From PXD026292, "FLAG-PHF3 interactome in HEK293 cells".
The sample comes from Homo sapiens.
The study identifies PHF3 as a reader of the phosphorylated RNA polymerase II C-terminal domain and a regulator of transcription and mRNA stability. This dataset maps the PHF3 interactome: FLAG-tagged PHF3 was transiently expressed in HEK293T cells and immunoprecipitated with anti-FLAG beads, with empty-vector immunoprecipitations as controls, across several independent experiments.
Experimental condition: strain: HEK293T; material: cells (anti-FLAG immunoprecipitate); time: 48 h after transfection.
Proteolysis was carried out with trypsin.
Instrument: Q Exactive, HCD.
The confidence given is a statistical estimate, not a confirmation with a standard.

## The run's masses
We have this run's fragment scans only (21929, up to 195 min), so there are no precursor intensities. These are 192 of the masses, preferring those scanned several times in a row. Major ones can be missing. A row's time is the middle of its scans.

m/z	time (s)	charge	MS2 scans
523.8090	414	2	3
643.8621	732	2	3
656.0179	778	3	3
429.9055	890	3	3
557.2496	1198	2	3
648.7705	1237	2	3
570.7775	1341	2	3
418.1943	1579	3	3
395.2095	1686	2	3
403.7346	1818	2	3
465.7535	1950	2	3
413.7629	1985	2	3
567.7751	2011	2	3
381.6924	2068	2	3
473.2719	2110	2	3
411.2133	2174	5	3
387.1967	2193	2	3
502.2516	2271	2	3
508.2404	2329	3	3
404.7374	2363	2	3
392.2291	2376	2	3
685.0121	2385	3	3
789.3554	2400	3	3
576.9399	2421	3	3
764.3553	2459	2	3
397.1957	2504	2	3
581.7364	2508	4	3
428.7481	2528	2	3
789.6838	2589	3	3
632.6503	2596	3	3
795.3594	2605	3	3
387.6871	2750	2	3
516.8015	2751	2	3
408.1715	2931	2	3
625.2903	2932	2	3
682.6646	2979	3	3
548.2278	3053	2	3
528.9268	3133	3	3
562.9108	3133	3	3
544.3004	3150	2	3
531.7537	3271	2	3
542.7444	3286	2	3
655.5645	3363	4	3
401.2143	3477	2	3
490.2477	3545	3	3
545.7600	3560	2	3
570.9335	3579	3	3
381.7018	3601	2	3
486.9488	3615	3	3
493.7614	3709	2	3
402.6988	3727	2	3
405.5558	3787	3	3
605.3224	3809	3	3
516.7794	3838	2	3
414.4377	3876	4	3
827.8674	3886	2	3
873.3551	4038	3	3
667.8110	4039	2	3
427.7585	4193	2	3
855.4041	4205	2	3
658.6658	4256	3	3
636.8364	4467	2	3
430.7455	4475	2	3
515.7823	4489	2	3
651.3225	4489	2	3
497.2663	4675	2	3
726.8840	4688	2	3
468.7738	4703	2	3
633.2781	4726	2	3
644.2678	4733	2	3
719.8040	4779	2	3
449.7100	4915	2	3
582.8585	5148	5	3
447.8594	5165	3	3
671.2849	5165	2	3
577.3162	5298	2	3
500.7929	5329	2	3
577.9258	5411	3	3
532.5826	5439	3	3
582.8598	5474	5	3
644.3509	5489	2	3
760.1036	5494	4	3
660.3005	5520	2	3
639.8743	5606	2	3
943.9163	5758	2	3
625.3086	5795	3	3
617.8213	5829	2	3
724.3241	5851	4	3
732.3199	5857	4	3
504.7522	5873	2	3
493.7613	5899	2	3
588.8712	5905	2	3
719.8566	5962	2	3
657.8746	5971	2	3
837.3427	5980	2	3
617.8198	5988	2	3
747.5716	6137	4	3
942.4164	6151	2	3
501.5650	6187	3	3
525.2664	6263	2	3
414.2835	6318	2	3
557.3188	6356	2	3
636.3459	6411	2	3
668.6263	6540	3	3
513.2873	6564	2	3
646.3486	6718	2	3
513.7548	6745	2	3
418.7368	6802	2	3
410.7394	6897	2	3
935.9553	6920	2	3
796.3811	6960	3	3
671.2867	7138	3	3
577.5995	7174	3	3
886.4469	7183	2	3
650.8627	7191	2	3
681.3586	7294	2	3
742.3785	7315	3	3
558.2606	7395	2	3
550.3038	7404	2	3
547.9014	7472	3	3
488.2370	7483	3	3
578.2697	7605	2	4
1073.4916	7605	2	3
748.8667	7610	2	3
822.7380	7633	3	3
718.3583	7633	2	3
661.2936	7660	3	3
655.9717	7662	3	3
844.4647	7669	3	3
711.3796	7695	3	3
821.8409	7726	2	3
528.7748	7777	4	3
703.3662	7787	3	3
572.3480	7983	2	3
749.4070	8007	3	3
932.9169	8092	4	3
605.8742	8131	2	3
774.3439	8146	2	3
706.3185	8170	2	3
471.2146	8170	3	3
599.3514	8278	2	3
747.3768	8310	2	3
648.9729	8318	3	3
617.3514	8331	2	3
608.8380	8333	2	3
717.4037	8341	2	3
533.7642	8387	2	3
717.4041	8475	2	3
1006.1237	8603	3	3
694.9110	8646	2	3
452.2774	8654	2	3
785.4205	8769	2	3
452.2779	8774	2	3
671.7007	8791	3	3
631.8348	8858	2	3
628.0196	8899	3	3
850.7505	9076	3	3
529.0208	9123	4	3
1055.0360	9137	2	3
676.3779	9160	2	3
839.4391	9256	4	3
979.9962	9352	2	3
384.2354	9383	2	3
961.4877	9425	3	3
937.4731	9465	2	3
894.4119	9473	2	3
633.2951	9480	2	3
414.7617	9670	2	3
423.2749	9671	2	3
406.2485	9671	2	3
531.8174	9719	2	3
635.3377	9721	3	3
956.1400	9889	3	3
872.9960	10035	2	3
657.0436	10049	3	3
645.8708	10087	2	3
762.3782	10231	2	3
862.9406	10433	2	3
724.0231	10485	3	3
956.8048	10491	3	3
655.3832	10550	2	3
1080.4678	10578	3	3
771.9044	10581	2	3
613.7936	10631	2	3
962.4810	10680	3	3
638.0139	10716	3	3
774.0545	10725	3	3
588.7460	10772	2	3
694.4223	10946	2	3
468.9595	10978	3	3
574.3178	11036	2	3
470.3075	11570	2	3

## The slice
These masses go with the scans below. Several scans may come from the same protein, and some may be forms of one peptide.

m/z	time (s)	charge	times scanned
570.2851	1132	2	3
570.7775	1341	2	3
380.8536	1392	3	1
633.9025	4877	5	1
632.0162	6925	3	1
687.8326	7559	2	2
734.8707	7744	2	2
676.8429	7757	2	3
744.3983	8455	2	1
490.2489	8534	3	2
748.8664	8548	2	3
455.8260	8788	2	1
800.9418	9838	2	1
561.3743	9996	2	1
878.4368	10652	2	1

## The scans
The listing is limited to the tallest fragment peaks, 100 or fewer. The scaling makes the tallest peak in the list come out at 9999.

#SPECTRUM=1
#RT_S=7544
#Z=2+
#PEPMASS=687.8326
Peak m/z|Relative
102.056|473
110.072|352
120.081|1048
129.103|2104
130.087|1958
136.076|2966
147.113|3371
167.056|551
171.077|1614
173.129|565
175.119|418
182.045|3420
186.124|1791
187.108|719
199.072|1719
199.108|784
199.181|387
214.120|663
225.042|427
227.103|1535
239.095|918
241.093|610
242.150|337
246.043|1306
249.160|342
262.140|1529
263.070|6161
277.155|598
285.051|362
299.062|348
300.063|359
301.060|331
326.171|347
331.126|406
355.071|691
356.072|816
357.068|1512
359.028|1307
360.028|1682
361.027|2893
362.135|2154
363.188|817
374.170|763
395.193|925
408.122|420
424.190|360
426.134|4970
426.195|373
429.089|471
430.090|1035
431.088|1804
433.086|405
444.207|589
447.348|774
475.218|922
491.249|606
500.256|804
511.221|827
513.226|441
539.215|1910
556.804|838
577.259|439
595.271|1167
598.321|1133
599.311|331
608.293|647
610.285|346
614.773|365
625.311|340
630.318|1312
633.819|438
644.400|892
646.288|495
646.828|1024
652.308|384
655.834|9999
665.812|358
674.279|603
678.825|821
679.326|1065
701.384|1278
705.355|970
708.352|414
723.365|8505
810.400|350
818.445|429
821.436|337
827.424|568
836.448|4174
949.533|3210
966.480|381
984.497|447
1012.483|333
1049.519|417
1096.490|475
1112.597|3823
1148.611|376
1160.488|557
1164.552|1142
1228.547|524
Assignments: none
Assignment: unknown

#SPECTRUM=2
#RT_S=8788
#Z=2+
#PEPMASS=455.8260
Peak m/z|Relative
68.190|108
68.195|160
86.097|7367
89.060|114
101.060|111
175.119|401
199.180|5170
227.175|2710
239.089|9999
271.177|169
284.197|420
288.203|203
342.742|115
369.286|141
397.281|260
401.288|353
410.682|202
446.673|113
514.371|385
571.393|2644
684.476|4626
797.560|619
Assignments: 175.119 is y1, 288.203 is y2, 401.288 is y3, 514.371 is y4, 571.393 is y5, 684.476 is y6, 342.742 is y6(2+), 797.560 is y7, 227.175 is b2, 397.281 is b4, 271.177 is y2-17, 199.180 is a2, 369.286 is a4, 284.197 is int(LLG), 86.097 is immonium L/I
Assignment: LLLGLIIR (0.99)

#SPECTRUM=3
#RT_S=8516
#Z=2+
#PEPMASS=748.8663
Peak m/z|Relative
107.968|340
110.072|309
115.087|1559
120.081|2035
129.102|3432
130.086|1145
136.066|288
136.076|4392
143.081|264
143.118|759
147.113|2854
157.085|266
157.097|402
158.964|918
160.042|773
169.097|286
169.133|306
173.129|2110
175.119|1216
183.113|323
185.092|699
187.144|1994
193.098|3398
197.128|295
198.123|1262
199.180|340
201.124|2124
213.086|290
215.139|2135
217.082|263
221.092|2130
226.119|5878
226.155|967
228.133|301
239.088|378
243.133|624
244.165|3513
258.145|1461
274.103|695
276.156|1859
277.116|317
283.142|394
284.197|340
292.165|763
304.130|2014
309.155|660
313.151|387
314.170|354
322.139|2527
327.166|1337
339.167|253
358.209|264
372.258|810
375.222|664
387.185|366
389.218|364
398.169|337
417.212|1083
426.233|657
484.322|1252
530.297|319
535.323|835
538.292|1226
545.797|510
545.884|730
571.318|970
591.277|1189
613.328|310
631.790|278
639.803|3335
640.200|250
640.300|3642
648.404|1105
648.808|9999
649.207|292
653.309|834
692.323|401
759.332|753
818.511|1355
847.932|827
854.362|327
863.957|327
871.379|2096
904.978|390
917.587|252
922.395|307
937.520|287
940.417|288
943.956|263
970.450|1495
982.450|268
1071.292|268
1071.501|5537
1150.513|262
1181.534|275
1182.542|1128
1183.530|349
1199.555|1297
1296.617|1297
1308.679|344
Assignments: 147.113 is y1, 276.156 is y2, 375.222 is y3, 538.292 is y4, 653.309 is y5, 871.379 is y6, 970.450 is y7, 1071.501 is y8, 1199.555 is y9, 1296.617 is y10, 648.808 is y10(2+), 692.323 is y11(2+), 201.124 is b2, 426.233 is b4, 129.102 is y1-18, 130.086 is y1-17, 258.145 is y2-18, 854.362 is y6-17, 1181.534 is y9-18, 1182.542 is y9-17, 591.277 is y9-18(2+), 639.803 is y10-18(2+), 640.300 is y10-17(2+), 183.113 is b2-18, 173.129 is a2, 157.097 is int(SP-28), 185.092 is int(SP), 198.123 is int(PQ-28), 226.119 is int(PQ), 309.155 is int(PQT-18), 313.151 is int(SPQ), 327.166 is int(PQT), 759.332 is int(PQTVW[Dioxidation]D), 136.076 is immonium Y
Assignment: ISPQTVW[Dioxidation]DYVEK (0.90)

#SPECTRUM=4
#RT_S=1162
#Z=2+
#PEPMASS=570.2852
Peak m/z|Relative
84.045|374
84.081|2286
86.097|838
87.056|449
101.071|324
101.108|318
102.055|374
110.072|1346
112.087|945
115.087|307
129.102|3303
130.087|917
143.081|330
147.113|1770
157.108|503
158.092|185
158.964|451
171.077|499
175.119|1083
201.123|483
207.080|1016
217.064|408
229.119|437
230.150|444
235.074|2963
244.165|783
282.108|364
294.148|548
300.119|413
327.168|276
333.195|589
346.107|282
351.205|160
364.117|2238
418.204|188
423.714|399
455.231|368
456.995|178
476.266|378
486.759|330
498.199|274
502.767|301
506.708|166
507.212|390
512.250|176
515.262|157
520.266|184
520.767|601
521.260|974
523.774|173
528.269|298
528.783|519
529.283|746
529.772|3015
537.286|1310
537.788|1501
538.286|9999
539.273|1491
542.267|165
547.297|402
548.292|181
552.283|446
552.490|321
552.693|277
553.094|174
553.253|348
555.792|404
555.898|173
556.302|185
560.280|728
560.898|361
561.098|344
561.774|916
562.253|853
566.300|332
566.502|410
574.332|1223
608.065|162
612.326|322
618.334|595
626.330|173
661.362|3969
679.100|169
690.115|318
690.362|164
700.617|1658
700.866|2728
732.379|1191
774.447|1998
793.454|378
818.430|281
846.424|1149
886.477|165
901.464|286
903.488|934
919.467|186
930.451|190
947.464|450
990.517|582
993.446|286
Assignments: 147.113 is y1, 294.148 is y2, 476.266 is b4, 547.297 is b5, 618.334 is b6, 732.379 is b7, 846.424 is b8, 423.714 is b8(2+), 129.102 is y1-18, 130.087 is y1-17, 230.150 is y2-64, 919.467 is y9-64, 529.283 is b5-18, 818.430 is a8, 538.286 is prec-64(2+), 561.774 is prec-17(2+), 84.081 is immonium K-17, 87.056 is immonium N, 101.108 is immonium K, 112.087 is immonium R-17
Assignment: RYGVAANNM[Oxidation]K (0.90)

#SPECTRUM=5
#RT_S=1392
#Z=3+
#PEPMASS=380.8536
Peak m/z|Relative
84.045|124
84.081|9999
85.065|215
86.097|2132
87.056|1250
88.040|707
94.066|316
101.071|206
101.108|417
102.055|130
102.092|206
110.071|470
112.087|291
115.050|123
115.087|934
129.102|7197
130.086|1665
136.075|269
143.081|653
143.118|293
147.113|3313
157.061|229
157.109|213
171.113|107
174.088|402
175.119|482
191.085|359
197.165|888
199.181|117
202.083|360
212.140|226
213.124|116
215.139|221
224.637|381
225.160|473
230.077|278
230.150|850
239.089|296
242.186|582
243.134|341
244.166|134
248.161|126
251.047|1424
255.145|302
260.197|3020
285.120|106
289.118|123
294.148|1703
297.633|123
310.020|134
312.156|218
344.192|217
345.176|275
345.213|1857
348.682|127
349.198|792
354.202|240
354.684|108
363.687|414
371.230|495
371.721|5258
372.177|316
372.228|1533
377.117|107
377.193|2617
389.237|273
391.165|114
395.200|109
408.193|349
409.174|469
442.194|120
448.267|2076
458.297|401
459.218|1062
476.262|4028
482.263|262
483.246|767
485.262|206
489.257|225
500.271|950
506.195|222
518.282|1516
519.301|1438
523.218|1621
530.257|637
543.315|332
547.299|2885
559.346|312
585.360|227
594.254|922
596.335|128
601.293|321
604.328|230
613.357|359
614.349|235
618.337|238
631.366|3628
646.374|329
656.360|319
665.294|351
Compared with scan 4, the neutral mass is about 0.98 Da heavier. Recurring here: scan 4's b4, b5, b6, y1 and y2.
Assignments: 147.113 is y1, 294.148 is y2, 409.174 is y3, 523.218 is y4, 594.254 is y5, 297.633 is y5(2+), 665.294 is y6, 377.193 is b3, 476.262 is b4, 547.299 is b5, 618.337 is b6, 129.102 is y1-18, 130.086 is y1-17, 230.150 is y2-64, 345.176 is y3-64, 391.165 is y3-18, 459.218 is y4-64, 506.195 is y4-17, 530.257 is y5-64, 289.118 is y5-17(2+), 601.293 is y6-64, 349.198 is a3, 448.267 is a4, 519.301 is a5, 84.081 is immonium K-17, 87.056 is immonium N, 101.108 is immonium K, 112.087 is immonium R-17, 136.075 is immonium Y
Assignment: RYGVAANN[Deamidated]M[Oxidation]K (0.65); or RYGVAAN[Deamidated]NM[Oxidation]K (0.35)
The doubt is over which residue is modified.

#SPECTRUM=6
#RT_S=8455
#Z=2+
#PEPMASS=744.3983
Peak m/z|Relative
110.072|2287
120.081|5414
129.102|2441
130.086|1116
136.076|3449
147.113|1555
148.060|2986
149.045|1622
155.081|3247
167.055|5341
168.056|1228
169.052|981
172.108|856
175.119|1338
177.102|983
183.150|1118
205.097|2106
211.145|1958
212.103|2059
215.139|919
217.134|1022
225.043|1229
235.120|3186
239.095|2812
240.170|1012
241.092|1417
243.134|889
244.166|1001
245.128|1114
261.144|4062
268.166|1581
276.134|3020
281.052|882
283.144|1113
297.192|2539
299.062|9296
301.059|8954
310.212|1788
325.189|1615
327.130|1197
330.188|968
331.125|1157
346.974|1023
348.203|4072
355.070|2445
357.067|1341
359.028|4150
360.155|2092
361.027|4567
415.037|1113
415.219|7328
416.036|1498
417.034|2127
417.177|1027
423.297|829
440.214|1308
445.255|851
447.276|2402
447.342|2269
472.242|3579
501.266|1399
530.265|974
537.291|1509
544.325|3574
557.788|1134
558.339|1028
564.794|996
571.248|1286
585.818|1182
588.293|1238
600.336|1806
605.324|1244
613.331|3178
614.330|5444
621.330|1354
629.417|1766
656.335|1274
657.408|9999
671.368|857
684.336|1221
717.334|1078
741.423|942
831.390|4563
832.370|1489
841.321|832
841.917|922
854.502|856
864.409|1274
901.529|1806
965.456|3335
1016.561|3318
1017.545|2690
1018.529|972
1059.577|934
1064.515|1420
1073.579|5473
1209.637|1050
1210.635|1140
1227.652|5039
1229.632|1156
Assignments: 148.060 is y1, 261.144 is y2, 415.219 is y4, 472.242 is y5, 831.390 is y8, 211.145 is b2, 348.203 is b3, 445.255 is b4, 558.339 is b5, 657.408 is b6, 901.529 is b8, 1016.561 is b9, 1073.579 is b10, 537.291 is b10(2+), 585.818 is b11(2+), 1227.652 is b12, 614.330 is b12(2+), 243.134 is y2-18, 1209.637 is b12-18, 605.324 is b12-18(2+), 183.150 is a2, 629.417 is a6, 212.103 is int(GPG), 268.166 is int(PGL), 310.212 is int(PLV), 325.189 is int(GPGL), 327.130 is int(DGPG), 360.155 is int(PFD), 417.177 is int(PFDG), 544.325 is int(PHPLV), 571.248 is int(PFDGPG), 110.072 is immonium H, 120.081 is immonium F, 1210.635 is b12-18 13C
Assignment: IPHPLVPFDGPGLE (0.99)

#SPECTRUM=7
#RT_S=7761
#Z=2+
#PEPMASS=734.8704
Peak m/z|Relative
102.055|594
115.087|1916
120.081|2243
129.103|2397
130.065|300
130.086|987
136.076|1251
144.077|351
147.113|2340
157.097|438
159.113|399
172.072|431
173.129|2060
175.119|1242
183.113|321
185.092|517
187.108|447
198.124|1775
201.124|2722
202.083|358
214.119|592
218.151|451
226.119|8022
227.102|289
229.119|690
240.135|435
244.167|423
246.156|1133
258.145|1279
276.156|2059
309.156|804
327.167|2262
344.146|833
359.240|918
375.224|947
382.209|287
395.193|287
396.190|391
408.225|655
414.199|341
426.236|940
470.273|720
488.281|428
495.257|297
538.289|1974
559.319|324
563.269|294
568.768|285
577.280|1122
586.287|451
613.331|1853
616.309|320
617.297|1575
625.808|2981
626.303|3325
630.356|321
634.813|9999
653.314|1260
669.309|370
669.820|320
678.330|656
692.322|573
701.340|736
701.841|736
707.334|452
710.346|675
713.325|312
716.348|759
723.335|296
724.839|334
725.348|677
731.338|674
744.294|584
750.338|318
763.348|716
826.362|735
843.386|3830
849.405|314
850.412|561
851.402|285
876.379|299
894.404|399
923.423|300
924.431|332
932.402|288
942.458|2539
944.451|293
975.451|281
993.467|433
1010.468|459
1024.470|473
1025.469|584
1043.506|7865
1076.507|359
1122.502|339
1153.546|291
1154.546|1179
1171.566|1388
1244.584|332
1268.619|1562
Relative to scan 3, the neutral mass is about 27.99 Da lighter. The peaks in common include scan 3's b2, b4, y1, y2, y3, y4 and y5. Moved by the same mass: that scan's y6 to 843.386, y7 to 942.458, y8 to 1043.506, y9 to 1171.566, y10 to 1268.619.
Assignments: 147.113 is y1, 276.156 is y2, 375.224 is y3, 538.289 is y4, 653.314 is y5, 843.386 is y6, 942.458 is y7, 1043.506 is y8, 1171.566 is y9, 586.287 is y9(2+), 1268.619 is y10, 634.813 is y10(2+), 678.330 is y11(2+), 201.124 is b2, 426.236 is b4, 129.103 is y1-18, 130.086 is y1-17, 258.145 is y2-18, 826.362 is y6-17, 1153.546 is y9-18, 1154.546 is y9-17, 577.280 is y9-18(2+), 625.808 is y10-18(2+), 626.303 is y10-17(2+), 669.820 is y11-17(2+), 183.113 is b2-18, 408.225 is b4-18, 1076.507 is b9-18, 173.129 is a2, 157.097 is int(SP-28), 185.092 is int(SP), 198.124 is int(PQ-28), 226.119 is int(PQ), 229.119 is int(VE), 309.156 is int(PQT-18), 327.167 is int(PQT), 414.199 is int(SPQT), 616.309 is int(PQTVW[Trp->Kynurenin]), 731.338 is int(PQTVW[Trp->Kynurenin]D), 102.055 is immonium E, 136.076 is immonium Y
Assignment: ISPQTVW[Trp->Kynurenin]DYVEK (0.90)

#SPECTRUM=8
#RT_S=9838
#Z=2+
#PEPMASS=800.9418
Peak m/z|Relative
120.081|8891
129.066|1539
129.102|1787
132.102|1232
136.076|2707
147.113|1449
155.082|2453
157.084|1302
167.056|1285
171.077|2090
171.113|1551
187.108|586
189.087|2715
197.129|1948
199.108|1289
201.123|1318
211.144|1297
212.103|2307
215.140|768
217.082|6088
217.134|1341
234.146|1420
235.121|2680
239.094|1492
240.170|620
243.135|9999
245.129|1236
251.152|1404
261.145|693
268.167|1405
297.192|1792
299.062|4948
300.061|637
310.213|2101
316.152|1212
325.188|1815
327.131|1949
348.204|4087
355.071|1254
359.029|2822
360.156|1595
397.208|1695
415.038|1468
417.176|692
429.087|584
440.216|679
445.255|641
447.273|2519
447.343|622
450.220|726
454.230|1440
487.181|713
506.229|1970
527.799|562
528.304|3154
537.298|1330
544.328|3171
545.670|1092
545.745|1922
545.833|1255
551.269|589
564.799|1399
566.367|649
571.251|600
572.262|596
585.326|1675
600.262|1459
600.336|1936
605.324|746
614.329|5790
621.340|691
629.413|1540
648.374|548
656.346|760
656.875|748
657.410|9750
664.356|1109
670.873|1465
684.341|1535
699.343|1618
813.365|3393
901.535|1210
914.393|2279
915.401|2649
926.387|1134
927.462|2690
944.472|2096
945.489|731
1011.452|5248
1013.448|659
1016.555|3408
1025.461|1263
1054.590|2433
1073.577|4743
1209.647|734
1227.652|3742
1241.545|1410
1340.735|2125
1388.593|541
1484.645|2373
Relative to scan 6, this peptide measures about 113.09 Da heavier. Shared peaks include scan 6's b4, b6, b8, b9, b10, b10(2+), b12 and b12(2+). Moved by the same mass: scan 6's y1 to 261.145 (y2 here), y4 to 528.304 (y5 here), y5 to 585.326 (y6 here), y8 to 944.472 (y9 here).
Assignments: 132.102 is y1, 261.145 is y2, 528.304 is y5, 585.326 is y6, 944.472 is y9, 211.144 is b2, 348.204 is b3, 445.255 is b4, 657.410 is b6, 901.535 is b8, 1016.555 is b9, 1073.577 is b10, 537.298 is b10(2+), 1227.652 is b12, 614.329 is b12(2+), 1340.735 is b13, 670.873 is b13(2+), 243.135 is y2-18, 1209.647 is b12-18, 605.324 is b12-18(2+), 629.413 is a6, 212.103 is int(GPG), 268.167 is int(PGL), 310.213 is int(PLV), 325.188 is int(GPGL), 327.131 is int(DGPG), 360.156 is int(PFD), 397.208 is int(PGLE), 417.176 is int(PFDG), 447.273 is int(HPLV), 544.328 is int(PHPLV), 571.251 is int(PFDGPG), 120.081 is immonium F
Assignment: IPHPLVPFDGPGLEL (0.98)

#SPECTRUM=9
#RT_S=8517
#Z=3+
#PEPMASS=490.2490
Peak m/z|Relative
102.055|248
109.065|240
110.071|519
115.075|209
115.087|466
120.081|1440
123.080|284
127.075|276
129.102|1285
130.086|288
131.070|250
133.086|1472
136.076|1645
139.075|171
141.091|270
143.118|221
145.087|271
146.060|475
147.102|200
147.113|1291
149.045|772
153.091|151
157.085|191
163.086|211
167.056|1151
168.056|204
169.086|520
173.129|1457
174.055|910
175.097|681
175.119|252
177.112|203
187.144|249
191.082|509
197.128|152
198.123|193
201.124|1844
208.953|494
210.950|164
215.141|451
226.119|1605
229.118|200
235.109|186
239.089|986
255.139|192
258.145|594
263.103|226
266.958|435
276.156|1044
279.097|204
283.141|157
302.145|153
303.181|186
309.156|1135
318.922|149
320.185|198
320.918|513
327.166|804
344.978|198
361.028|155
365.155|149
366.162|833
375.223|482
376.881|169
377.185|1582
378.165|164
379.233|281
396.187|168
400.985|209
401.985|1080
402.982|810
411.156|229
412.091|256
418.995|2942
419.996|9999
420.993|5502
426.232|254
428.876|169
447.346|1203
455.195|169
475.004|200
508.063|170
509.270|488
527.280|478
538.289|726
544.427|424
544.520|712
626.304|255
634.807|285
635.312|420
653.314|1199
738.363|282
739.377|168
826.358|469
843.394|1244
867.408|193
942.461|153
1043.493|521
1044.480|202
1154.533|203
The same neutral mass as scan 7, in a different charge state, but 13 min later. The peaks in common include scan 7's y2, y3, y4, y5, y6, y7, y8 and y10(2+).
Assignments: 147.113 is y1, 276.156 is y2, 375.223 is y3, 538.289 is y4, 653.314 is y5, 327.166 is y5(2+), 843.394 is y6, 942.461 is y7, 1043.493 is y8, 634.807 is y10(2+), 201.124 is b2, 426.232 is b4, 527.280 is b5, 129.102 is y1-18, 130.086 is y1-17, 258.145 is y2-18, 635.312 is y5-18, 826.358 is y6-17, 1154.533 is y9-17, 626.304 is y10-17(2+), 509.270 is b5-18, 173.129 is a2, 378.165 is int(DYV), 102.055 is immonium E, 136.076 is immonium Y
Assignment: ISPQTVW[Trp->Kynurenin]DYVEK (0.90)

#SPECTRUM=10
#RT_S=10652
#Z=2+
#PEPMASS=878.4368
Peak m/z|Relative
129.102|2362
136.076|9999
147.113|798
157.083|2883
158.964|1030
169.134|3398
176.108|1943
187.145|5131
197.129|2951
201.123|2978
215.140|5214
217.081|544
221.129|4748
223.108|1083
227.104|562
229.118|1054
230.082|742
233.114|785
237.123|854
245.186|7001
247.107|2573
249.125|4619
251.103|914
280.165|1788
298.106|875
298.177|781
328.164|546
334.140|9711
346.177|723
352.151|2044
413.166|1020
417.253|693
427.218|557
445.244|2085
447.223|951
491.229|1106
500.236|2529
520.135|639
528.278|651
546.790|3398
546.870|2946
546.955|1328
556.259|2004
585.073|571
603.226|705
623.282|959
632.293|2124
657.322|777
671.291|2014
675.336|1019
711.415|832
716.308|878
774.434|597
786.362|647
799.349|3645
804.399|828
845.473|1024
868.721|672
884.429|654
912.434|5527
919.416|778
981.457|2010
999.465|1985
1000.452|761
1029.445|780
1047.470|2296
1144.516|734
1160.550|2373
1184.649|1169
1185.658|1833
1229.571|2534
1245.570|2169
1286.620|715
Assignments: 245.186 is y2, 249.125 is b2, 346.177 is b3, 445.244 is b4, 675.336 is b6, 919.416 is b8, 1047.470 is b9, 1160.550 is b10, 328.164 is b3-18, 528.278 is b5-18, 657.322 is b6-18, 786.362 is b7-18, 1029.445 is b9-18, 1229.571 is b11-18, 221.129 is a2, 417.253 is a4, 280.165 is int(TPV-18), 298.177 is int(TPV), 334.140 is int(SYT-18), 352.151 is int(SYT), 427.218 is int(PVTE), 556.259 is int(PVTEE), 671.291 is int(PVTEED), 136.076 is immonium Y
Assignment: FTPVTEEDQISYTLL (0.99)

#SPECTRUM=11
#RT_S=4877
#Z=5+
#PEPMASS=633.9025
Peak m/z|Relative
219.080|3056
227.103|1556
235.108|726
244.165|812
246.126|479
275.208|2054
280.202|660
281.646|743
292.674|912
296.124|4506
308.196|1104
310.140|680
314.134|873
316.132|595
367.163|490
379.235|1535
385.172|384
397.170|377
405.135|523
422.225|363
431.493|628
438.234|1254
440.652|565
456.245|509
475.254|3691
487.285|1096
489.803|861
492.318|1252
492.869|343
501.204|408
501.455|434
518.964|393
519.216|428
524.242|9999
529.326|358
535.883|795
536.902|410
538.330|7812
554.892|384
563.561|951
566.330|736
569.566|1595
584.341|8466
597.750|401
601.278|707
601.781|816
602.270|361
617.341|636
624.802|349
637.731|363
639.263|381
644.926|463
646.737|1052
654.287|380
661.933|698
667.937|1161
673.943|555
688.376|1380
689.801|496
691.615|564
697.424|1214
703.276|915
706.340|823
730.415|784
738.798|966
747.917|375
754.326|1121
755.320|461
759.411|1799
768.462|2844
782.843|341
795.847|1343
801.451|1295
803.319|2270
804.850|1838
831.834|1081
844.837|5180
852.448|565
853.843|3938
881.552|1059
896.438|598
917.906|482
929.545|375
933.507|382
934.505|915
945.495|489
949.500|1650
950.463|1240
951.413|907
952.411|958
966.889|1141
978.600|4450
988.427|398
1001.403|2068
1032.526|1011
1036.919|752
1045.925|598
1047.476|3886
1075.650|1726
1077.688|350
Assignments: 275.208 is y2, 487.285 is y4, 584.341 is y5, 292.674 is y5(2+), 697.424 is y6, 768.462 is y7, 881.552 is y8, 978.600 is y9, 489.803 is y9(2+), 1075.650 is y10, 538.330 is y10(2+), 730.415 is y14(2+), 422.225 is b3, 405.135 is b6(2+), 440.652 is b7(2+), 646.737 is b11(2+), 431.493 is b11(3+), 703.276 is b12(2+), 738.798 is b13(2+), 492.869 is b13(3+), 803.319 is b14(2+), 535.883 is b14(3+), 853.843 is b15(2+), 569.566 is b15(3+), 966.889 is b17(2+), 644.926 is b17(3+), 673.943 is b18(3+), 1045.925 is b19(2+), 566.330 is y5-18, 529.326 is y10-18(2+), 246.126 is b4-98(2+), 281.646 is b5-98(2+), 597.750 is b11-98(2+), 637.731 is b11-18(2+), 654.287 is b12-98(2+), 754.326 is b14-98(2+), 804.850 is b15-98(2+), 844.837 is b15-18(2+), 917.906 is b17-98(2+), 1001.403 is b18-18(2+), 1036.919 is b19-18(2+), 227.103 is int(PE), 296.124 is int(PES-18), 308.196 is int(PPI), 310.140 is int(PPD), 314.134 is int(PES), 379.235 is int(APPI), 385.172 is int(PESA), 438.234 is int(PPDK), 492.318 is int(PPIAL)
Assignment: RQHS[Phospho]AC[Methylthio]ASTSHIAETPESAPPIALPPDKK (0.95)

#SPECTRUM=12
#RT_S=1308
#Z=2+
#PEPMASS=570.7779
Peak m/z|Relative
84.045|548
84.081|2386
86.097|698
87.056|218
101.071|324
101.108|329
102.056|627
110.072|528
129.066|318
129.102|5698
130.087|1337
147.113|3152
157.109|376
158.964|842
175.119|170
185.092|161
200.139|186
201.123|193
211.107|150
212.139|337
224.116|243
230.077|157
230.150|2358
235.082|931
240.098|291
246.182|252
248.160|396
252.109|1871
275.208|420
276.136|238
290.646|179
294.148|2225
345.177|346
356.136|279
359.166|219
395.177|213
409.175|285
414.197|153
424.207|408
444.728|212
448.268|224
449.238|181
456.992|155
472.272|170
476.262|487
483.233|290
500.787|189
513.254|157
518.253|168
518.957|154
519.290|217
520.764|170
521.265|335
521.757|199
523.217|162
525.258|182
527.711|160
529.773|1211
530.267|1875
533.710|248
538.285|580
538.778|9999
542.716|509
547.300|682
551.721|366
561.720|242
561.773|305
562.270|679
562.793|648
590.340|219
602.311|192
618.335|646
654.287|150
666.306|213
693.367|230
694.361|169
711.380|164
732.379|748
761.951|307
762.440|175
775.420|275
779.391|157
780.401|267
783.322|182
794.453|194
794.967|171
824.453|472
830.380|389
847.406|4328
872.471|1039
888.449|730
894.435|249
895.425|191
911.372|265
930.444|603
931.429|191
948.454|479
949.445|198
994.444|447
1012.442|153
Relative to scan 4, the neutral mass is about 0.99 Da heavier. Recurring here: scan 4's b4, b5, b6, b7, y1 and y2. Moved by the same mass, divided by the ion's charge: scan 4's b8 to 847.406, b8(2+) to 424.207.
Assignments: 147.113 is y1, 294.148 is y2, 409.175 is y3, 523.217 is y4, 476.262 is b4, 547.300 is b5, 618.335 is b6, 732.379 is b7, 847.406 is b8, 424.207 is b8(2+), 994.444 is b9, 129.102 is y1-18, 130.087 is y1-17, 230.150 is y2-64, 276.136 is y2-18, 345.177 is y3-64, 530.267 is b5-17, 830.380 is b8-17, 930.444 is b9-64, 448.268 is a4, 590.340 is a6, 538.778 is prec-64(2+), 561.773 is prec-18(2+), 84.081 is immonium K-17, 87.056 is immonium N, 101.108 is immonium K
Assignment: RYGVAANN[Deamidated]M[Oxidation]K (0.99)

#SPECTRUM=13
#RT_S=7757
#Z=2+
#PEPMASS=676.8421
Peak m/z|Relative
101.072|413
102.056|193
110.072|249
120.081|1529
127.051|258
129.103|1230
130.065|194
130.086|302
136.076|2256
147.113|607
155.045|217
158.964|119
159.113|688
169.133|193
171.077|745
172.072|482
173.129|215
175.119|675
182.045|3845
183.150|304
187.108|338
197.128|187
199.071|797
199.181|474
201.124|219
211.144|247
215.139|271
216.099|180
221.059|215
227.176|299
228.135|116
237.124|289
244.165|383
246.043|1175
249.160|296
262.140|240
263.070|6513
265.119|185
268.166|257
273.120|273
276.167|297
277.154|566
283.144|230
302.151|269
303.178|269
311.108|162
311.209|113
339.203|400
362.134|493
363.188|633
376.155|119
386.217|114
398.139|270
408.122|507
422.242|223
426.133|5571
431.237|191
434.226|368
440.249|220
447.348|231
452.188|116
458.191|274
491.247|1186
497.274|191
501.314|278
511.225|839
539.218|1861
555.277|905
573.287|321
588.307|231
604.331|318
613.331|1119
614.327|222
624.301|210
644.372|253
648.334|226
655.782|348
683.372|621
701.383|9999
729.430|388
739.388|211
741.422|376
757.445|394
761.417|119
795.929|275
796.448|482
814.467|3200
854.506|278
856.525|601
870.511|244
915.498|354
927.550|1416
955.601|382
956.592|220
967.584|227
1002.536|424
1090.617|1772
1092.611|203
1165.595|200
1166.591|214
Assignments: 147.113 is y1, 262.140 is y2, 363.188 is y3, 434.226 is y4, 491.247 is y5, 604.331 is y6, 701.383 is y7, 814.467 is y8, 927.550 is y9, 1090.617 is y10, 263.070 is b2, 426.133 is b3, 539.218 is b4, 129.103 is y1-18, 130.086 is y1-17, 683.372 is y7-18, 199.071 is b2-64, 362.134 is b3-64, 408.122 is b3-18, 588.307 is b5-64, 398.139 is a3, 511.225 is a4, 183.150 is int(IP-28), 199.181 is int(LI-28), 211.144 is int(IP), 227.176 is int(LI), 249.160 is int(YL-28), 268.166 is int(PLG), 277.154 is int(YL), 311.108 is int(M[Oxidation]Y), 339.203 is int(PLGA), 440.249 is int(PLGAT), 555.277 is int(PLGATD), 136.076 is immonium Y
Assignment: DM[Oxidation]YLIPLGATDK (0.99)

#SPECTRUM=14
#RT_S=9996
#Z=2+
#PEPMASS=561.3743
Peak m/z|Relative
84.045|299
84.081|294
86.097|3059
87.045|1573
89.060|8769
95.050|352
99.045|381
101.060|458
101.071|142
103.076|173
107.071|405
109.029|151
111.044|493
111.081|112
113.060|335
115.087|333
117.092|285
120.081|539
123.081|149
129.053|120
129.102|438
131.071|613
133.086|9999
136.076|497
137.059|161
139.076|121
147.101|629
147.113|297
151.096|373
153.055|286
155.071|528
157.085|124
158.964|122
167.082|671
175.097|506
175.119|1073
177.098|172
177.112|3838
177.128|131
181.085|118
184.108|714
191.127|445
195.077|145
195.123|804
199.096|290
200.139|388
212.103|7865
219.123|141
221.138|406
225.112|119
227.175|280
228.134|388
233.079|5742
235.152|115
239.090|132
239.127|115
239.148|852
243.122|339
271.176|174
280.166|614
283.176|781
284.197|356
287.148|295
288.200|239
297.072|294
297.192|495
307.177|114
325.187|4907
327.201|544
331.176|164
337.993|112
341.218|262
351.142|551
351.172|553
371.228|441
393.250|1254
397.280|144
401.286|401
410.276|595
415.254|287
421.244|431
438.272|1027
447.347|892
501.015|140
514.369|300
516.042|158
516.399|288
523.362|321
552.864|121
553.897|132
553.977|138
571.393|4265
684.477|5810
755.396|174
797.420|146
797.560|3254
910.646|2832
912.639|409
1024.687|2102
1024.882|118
Compared with scan 2, this peptide measures about 211.10 Da heavier. The peaks in common include that scan's y1, y2, y3, y4, y5, y6 and y7. Shifted by that mass: scan 2's b2 to 438.272 (b4 here).
Assignments: 175.119 is y1, 288.200 is y2, 401.286 is y3, 514.369 is y4, 571.393 is y5, 684.477 is y6, 797.560 is y7, 910.646 is y8, 1024.687 is y9, 212.103 is b2, 325.187 is b3, 438.272 is b4, 271.176 is y2-17, 195.077 is b2-17, 307.177 is b3-18, 421.244 is b4-17, 184.108 is a2, 297.192 is a3, 410.276 is a4, 552.864 is prec-17(2+), 200.139 is int(NL-28), 227.175 is int(LL), 228.134 is int(NL), 284.197 is int(LLG), 341.218 is int(NLL), 397.280 is int(LLLG), 86.097 is immonium L/I
Assignment: PNLLLGLIIR (0.99)

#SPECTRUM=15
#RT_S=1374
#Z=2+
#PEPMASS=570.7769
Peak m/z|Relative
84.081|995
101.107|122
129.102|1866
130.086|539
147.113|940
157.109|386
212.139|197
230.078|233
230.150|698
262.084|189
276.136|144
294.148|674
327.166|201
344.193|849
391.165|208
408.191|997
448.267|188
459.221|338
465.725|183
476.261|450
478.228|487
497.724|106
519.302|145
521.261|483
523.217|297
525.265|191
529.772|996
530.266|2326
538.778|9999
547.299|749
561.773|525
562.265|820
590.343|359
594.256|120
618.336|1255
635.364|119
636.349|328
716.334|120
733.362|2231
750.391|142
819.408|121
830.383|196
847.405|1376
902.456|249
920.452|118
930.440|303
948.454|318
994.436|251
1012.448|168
The same precursor as scan 12. A modification may sit on another residue here, which would move the fragments between the two sites. Recurring here: scan 12's b4, b5, b6, b8, b9, y1, y2 and y4.
Assignments: 147.113 is y1, 294.148 is y2, 408.191 is y3, 523.217 is y4, 594.256 is y5, 476.261 is b4, 547.299 is b5, 618.336 is b6, 733.362 is b7, 847.405 is b8, 994.436 is b9, 497.724 is b9(2+), 129.102 is y1-18, 130.086 is y1-17, 230.150 is y2-64, 276.136 is y2-18, 344.193 is y3-64, 391.165 is y3-17, 459.221 is y4-64, 920.452 is y9-64, 530.266 is b5-17, 716.334 is b7-17, 830.383 is b8-17, 930.440 is b9-64, 448.267 is a4, 519.302 is a5, 590.343 is a6, 819.408 is a8, 538.778 is prec-64(2+), 561.773 is prec-18(2+), 562.265 is prec-17(2+), 230.078 is int(N[Deamidated]N), 262.084 is int(NM[Oxidation]), 84.081 is immonium K-17, 101.107 is immonium K
Assignment: RYGVAAN[Deamidated]NM[Oxidation]K (0.99)

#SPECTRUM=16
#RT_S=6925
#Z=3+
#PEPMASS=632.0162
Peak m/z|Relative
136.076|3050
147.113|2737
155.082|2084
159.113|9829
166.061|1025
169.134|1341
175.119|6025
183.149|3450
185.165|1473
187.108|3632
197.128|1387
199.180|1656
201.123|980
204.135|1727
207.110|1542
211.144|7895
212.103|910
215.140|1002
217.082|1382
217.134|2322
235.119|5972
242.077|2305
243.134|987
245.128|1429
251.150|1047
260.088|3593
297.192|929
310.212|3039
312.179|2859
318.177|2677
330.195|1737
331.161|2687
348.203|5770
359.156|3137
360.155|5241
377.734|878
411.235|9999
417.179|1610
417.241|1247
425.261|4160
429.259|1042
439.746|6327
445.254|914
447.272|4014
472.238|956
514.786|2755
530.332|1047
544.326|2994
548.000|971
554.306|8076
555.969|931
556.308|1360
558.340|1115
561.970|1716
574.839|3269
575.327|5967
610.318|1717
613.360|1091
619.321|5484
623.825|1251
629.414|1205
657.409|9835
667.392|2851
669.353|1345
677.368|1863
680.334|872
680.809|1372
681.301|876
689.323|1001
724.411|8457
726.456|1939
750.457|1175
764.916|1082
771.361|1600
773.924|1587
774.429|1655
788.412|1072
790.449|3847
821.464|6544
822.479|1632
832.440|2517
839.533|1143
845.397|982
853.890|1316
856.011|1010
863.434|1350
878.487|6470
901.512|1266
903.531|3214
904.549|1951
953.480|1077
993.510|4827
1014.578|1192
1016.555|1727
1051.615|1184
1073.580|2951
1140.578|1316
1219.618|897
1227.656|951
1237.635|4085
Compared with scan 8, this peptide measures about 293.16 Da heavier. Shared peaks include that scan's b2, b3, b4, b6, b9, b10 and b12. Shifted by that mass: that scan's y1 to 425.261 (y3 here), y2 to 554.306 (y4 here), y5 to 821.464 (y7 here), y6 to 878.487 (y8 here), y9 to 1237.635 (y11 here).
Assignments: 175.119 is y1, 312.179 is y2, 425.261 is y3, 554.306 is y4, 667.392 is y5, 724.411 is y6, 821.464 is y7, 411.235 is y7(2+), 878.487 is y8, 439.746 is y8(2+), 993.510 is y9, 1140.578 is y10, 1237.635 is y11, 619.321 is y11(2+), 773.924 is y14(2+), 561.970 is y15(3+), 211.144 is b2, 348.203 is b3, 445.254 is b4, 558.340 is b5, 657.409 is b6, 377.734 is b7(2+), 1016.555 is b9, 1073.580 is b10, 1227.656 is b12, 1219.618 is y11-18, 610.318 is y11-18(2+), 764.916 is y14-18(2+), 330.195 is b3-18, 183.149 is a2, 629.414 is a6, 155.082 is int(GP), 169.134 is int(VP-28), 197.128 is int(VP), 212.103 is int(GPG), 215.140 is int(LE-28), 217.134 is int(PF-28), 235.119 is int(PH), 243.134 is int(LE), 245.128 is int(PF), 251.150 is int(LH), 310.212 is int(PLV), 360.155 is int(PFD), 417.179 is int(PFDG), 447.272 is int(HPLV), 544.326 is int(PHPLV), 774.429 is y14(2+) 13C
Assignment: IPHPLVPFDGPGLELHR (0.99)

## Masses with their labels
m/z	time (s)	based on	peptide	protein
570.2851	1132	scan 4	RYGVAANNM[Oxidation]K	PHF3
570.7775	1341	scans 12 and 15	RYGVAANN[Deamidated]M[Oxidation]K	PHF3
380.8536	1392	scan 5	RYGVAANN[Deamidated]M[Oxidation]K (site uncertain)	PHF3
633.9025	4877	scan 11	RQHS[Phospho]AC[Methylthio]ASTSHIAETPESAPPIALPPDKK	PHF3
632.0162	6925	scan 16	IPHPLVPFDGPGLELHR	PHF3
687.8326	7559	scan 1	unknown	-
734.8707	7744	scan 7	ISPQTVW[Trp->Kynurenin]DYVEK	PHF3
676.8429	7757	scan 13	DM[Oxidation]YLIPLGATDK	PHF3
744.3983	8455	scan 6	IPHPLVPFDGPGLE	PHF3
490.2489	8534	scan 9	ISPQTVW[Trp->Kynurenin]DYVEK	PHF3
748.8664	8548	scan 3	ISPQTVW[Dioxidation]DYVEK	PHF3
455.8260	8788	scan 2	LLLGLIIR	PHF3
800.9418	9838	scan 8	IPHPLVPFDGPGLEL	PHF3
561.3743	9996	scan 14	PNLLLGLIIR	PHF3
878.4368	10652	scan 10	FTPVTEEDQISYTLL	PHF3

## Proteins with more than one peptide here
- Scans 2, 3, 4, 5, 6, 7, 8, 9, 10, 11, 12, 13, 14, 15 and 16: 10 peptides of PHD finger protein 3 (PHF3, Q92576). These scans cover residues 1249-1260, 1274-1288, 1297-1306, 1310-1348 and 1353-1381 of its 2039 residues.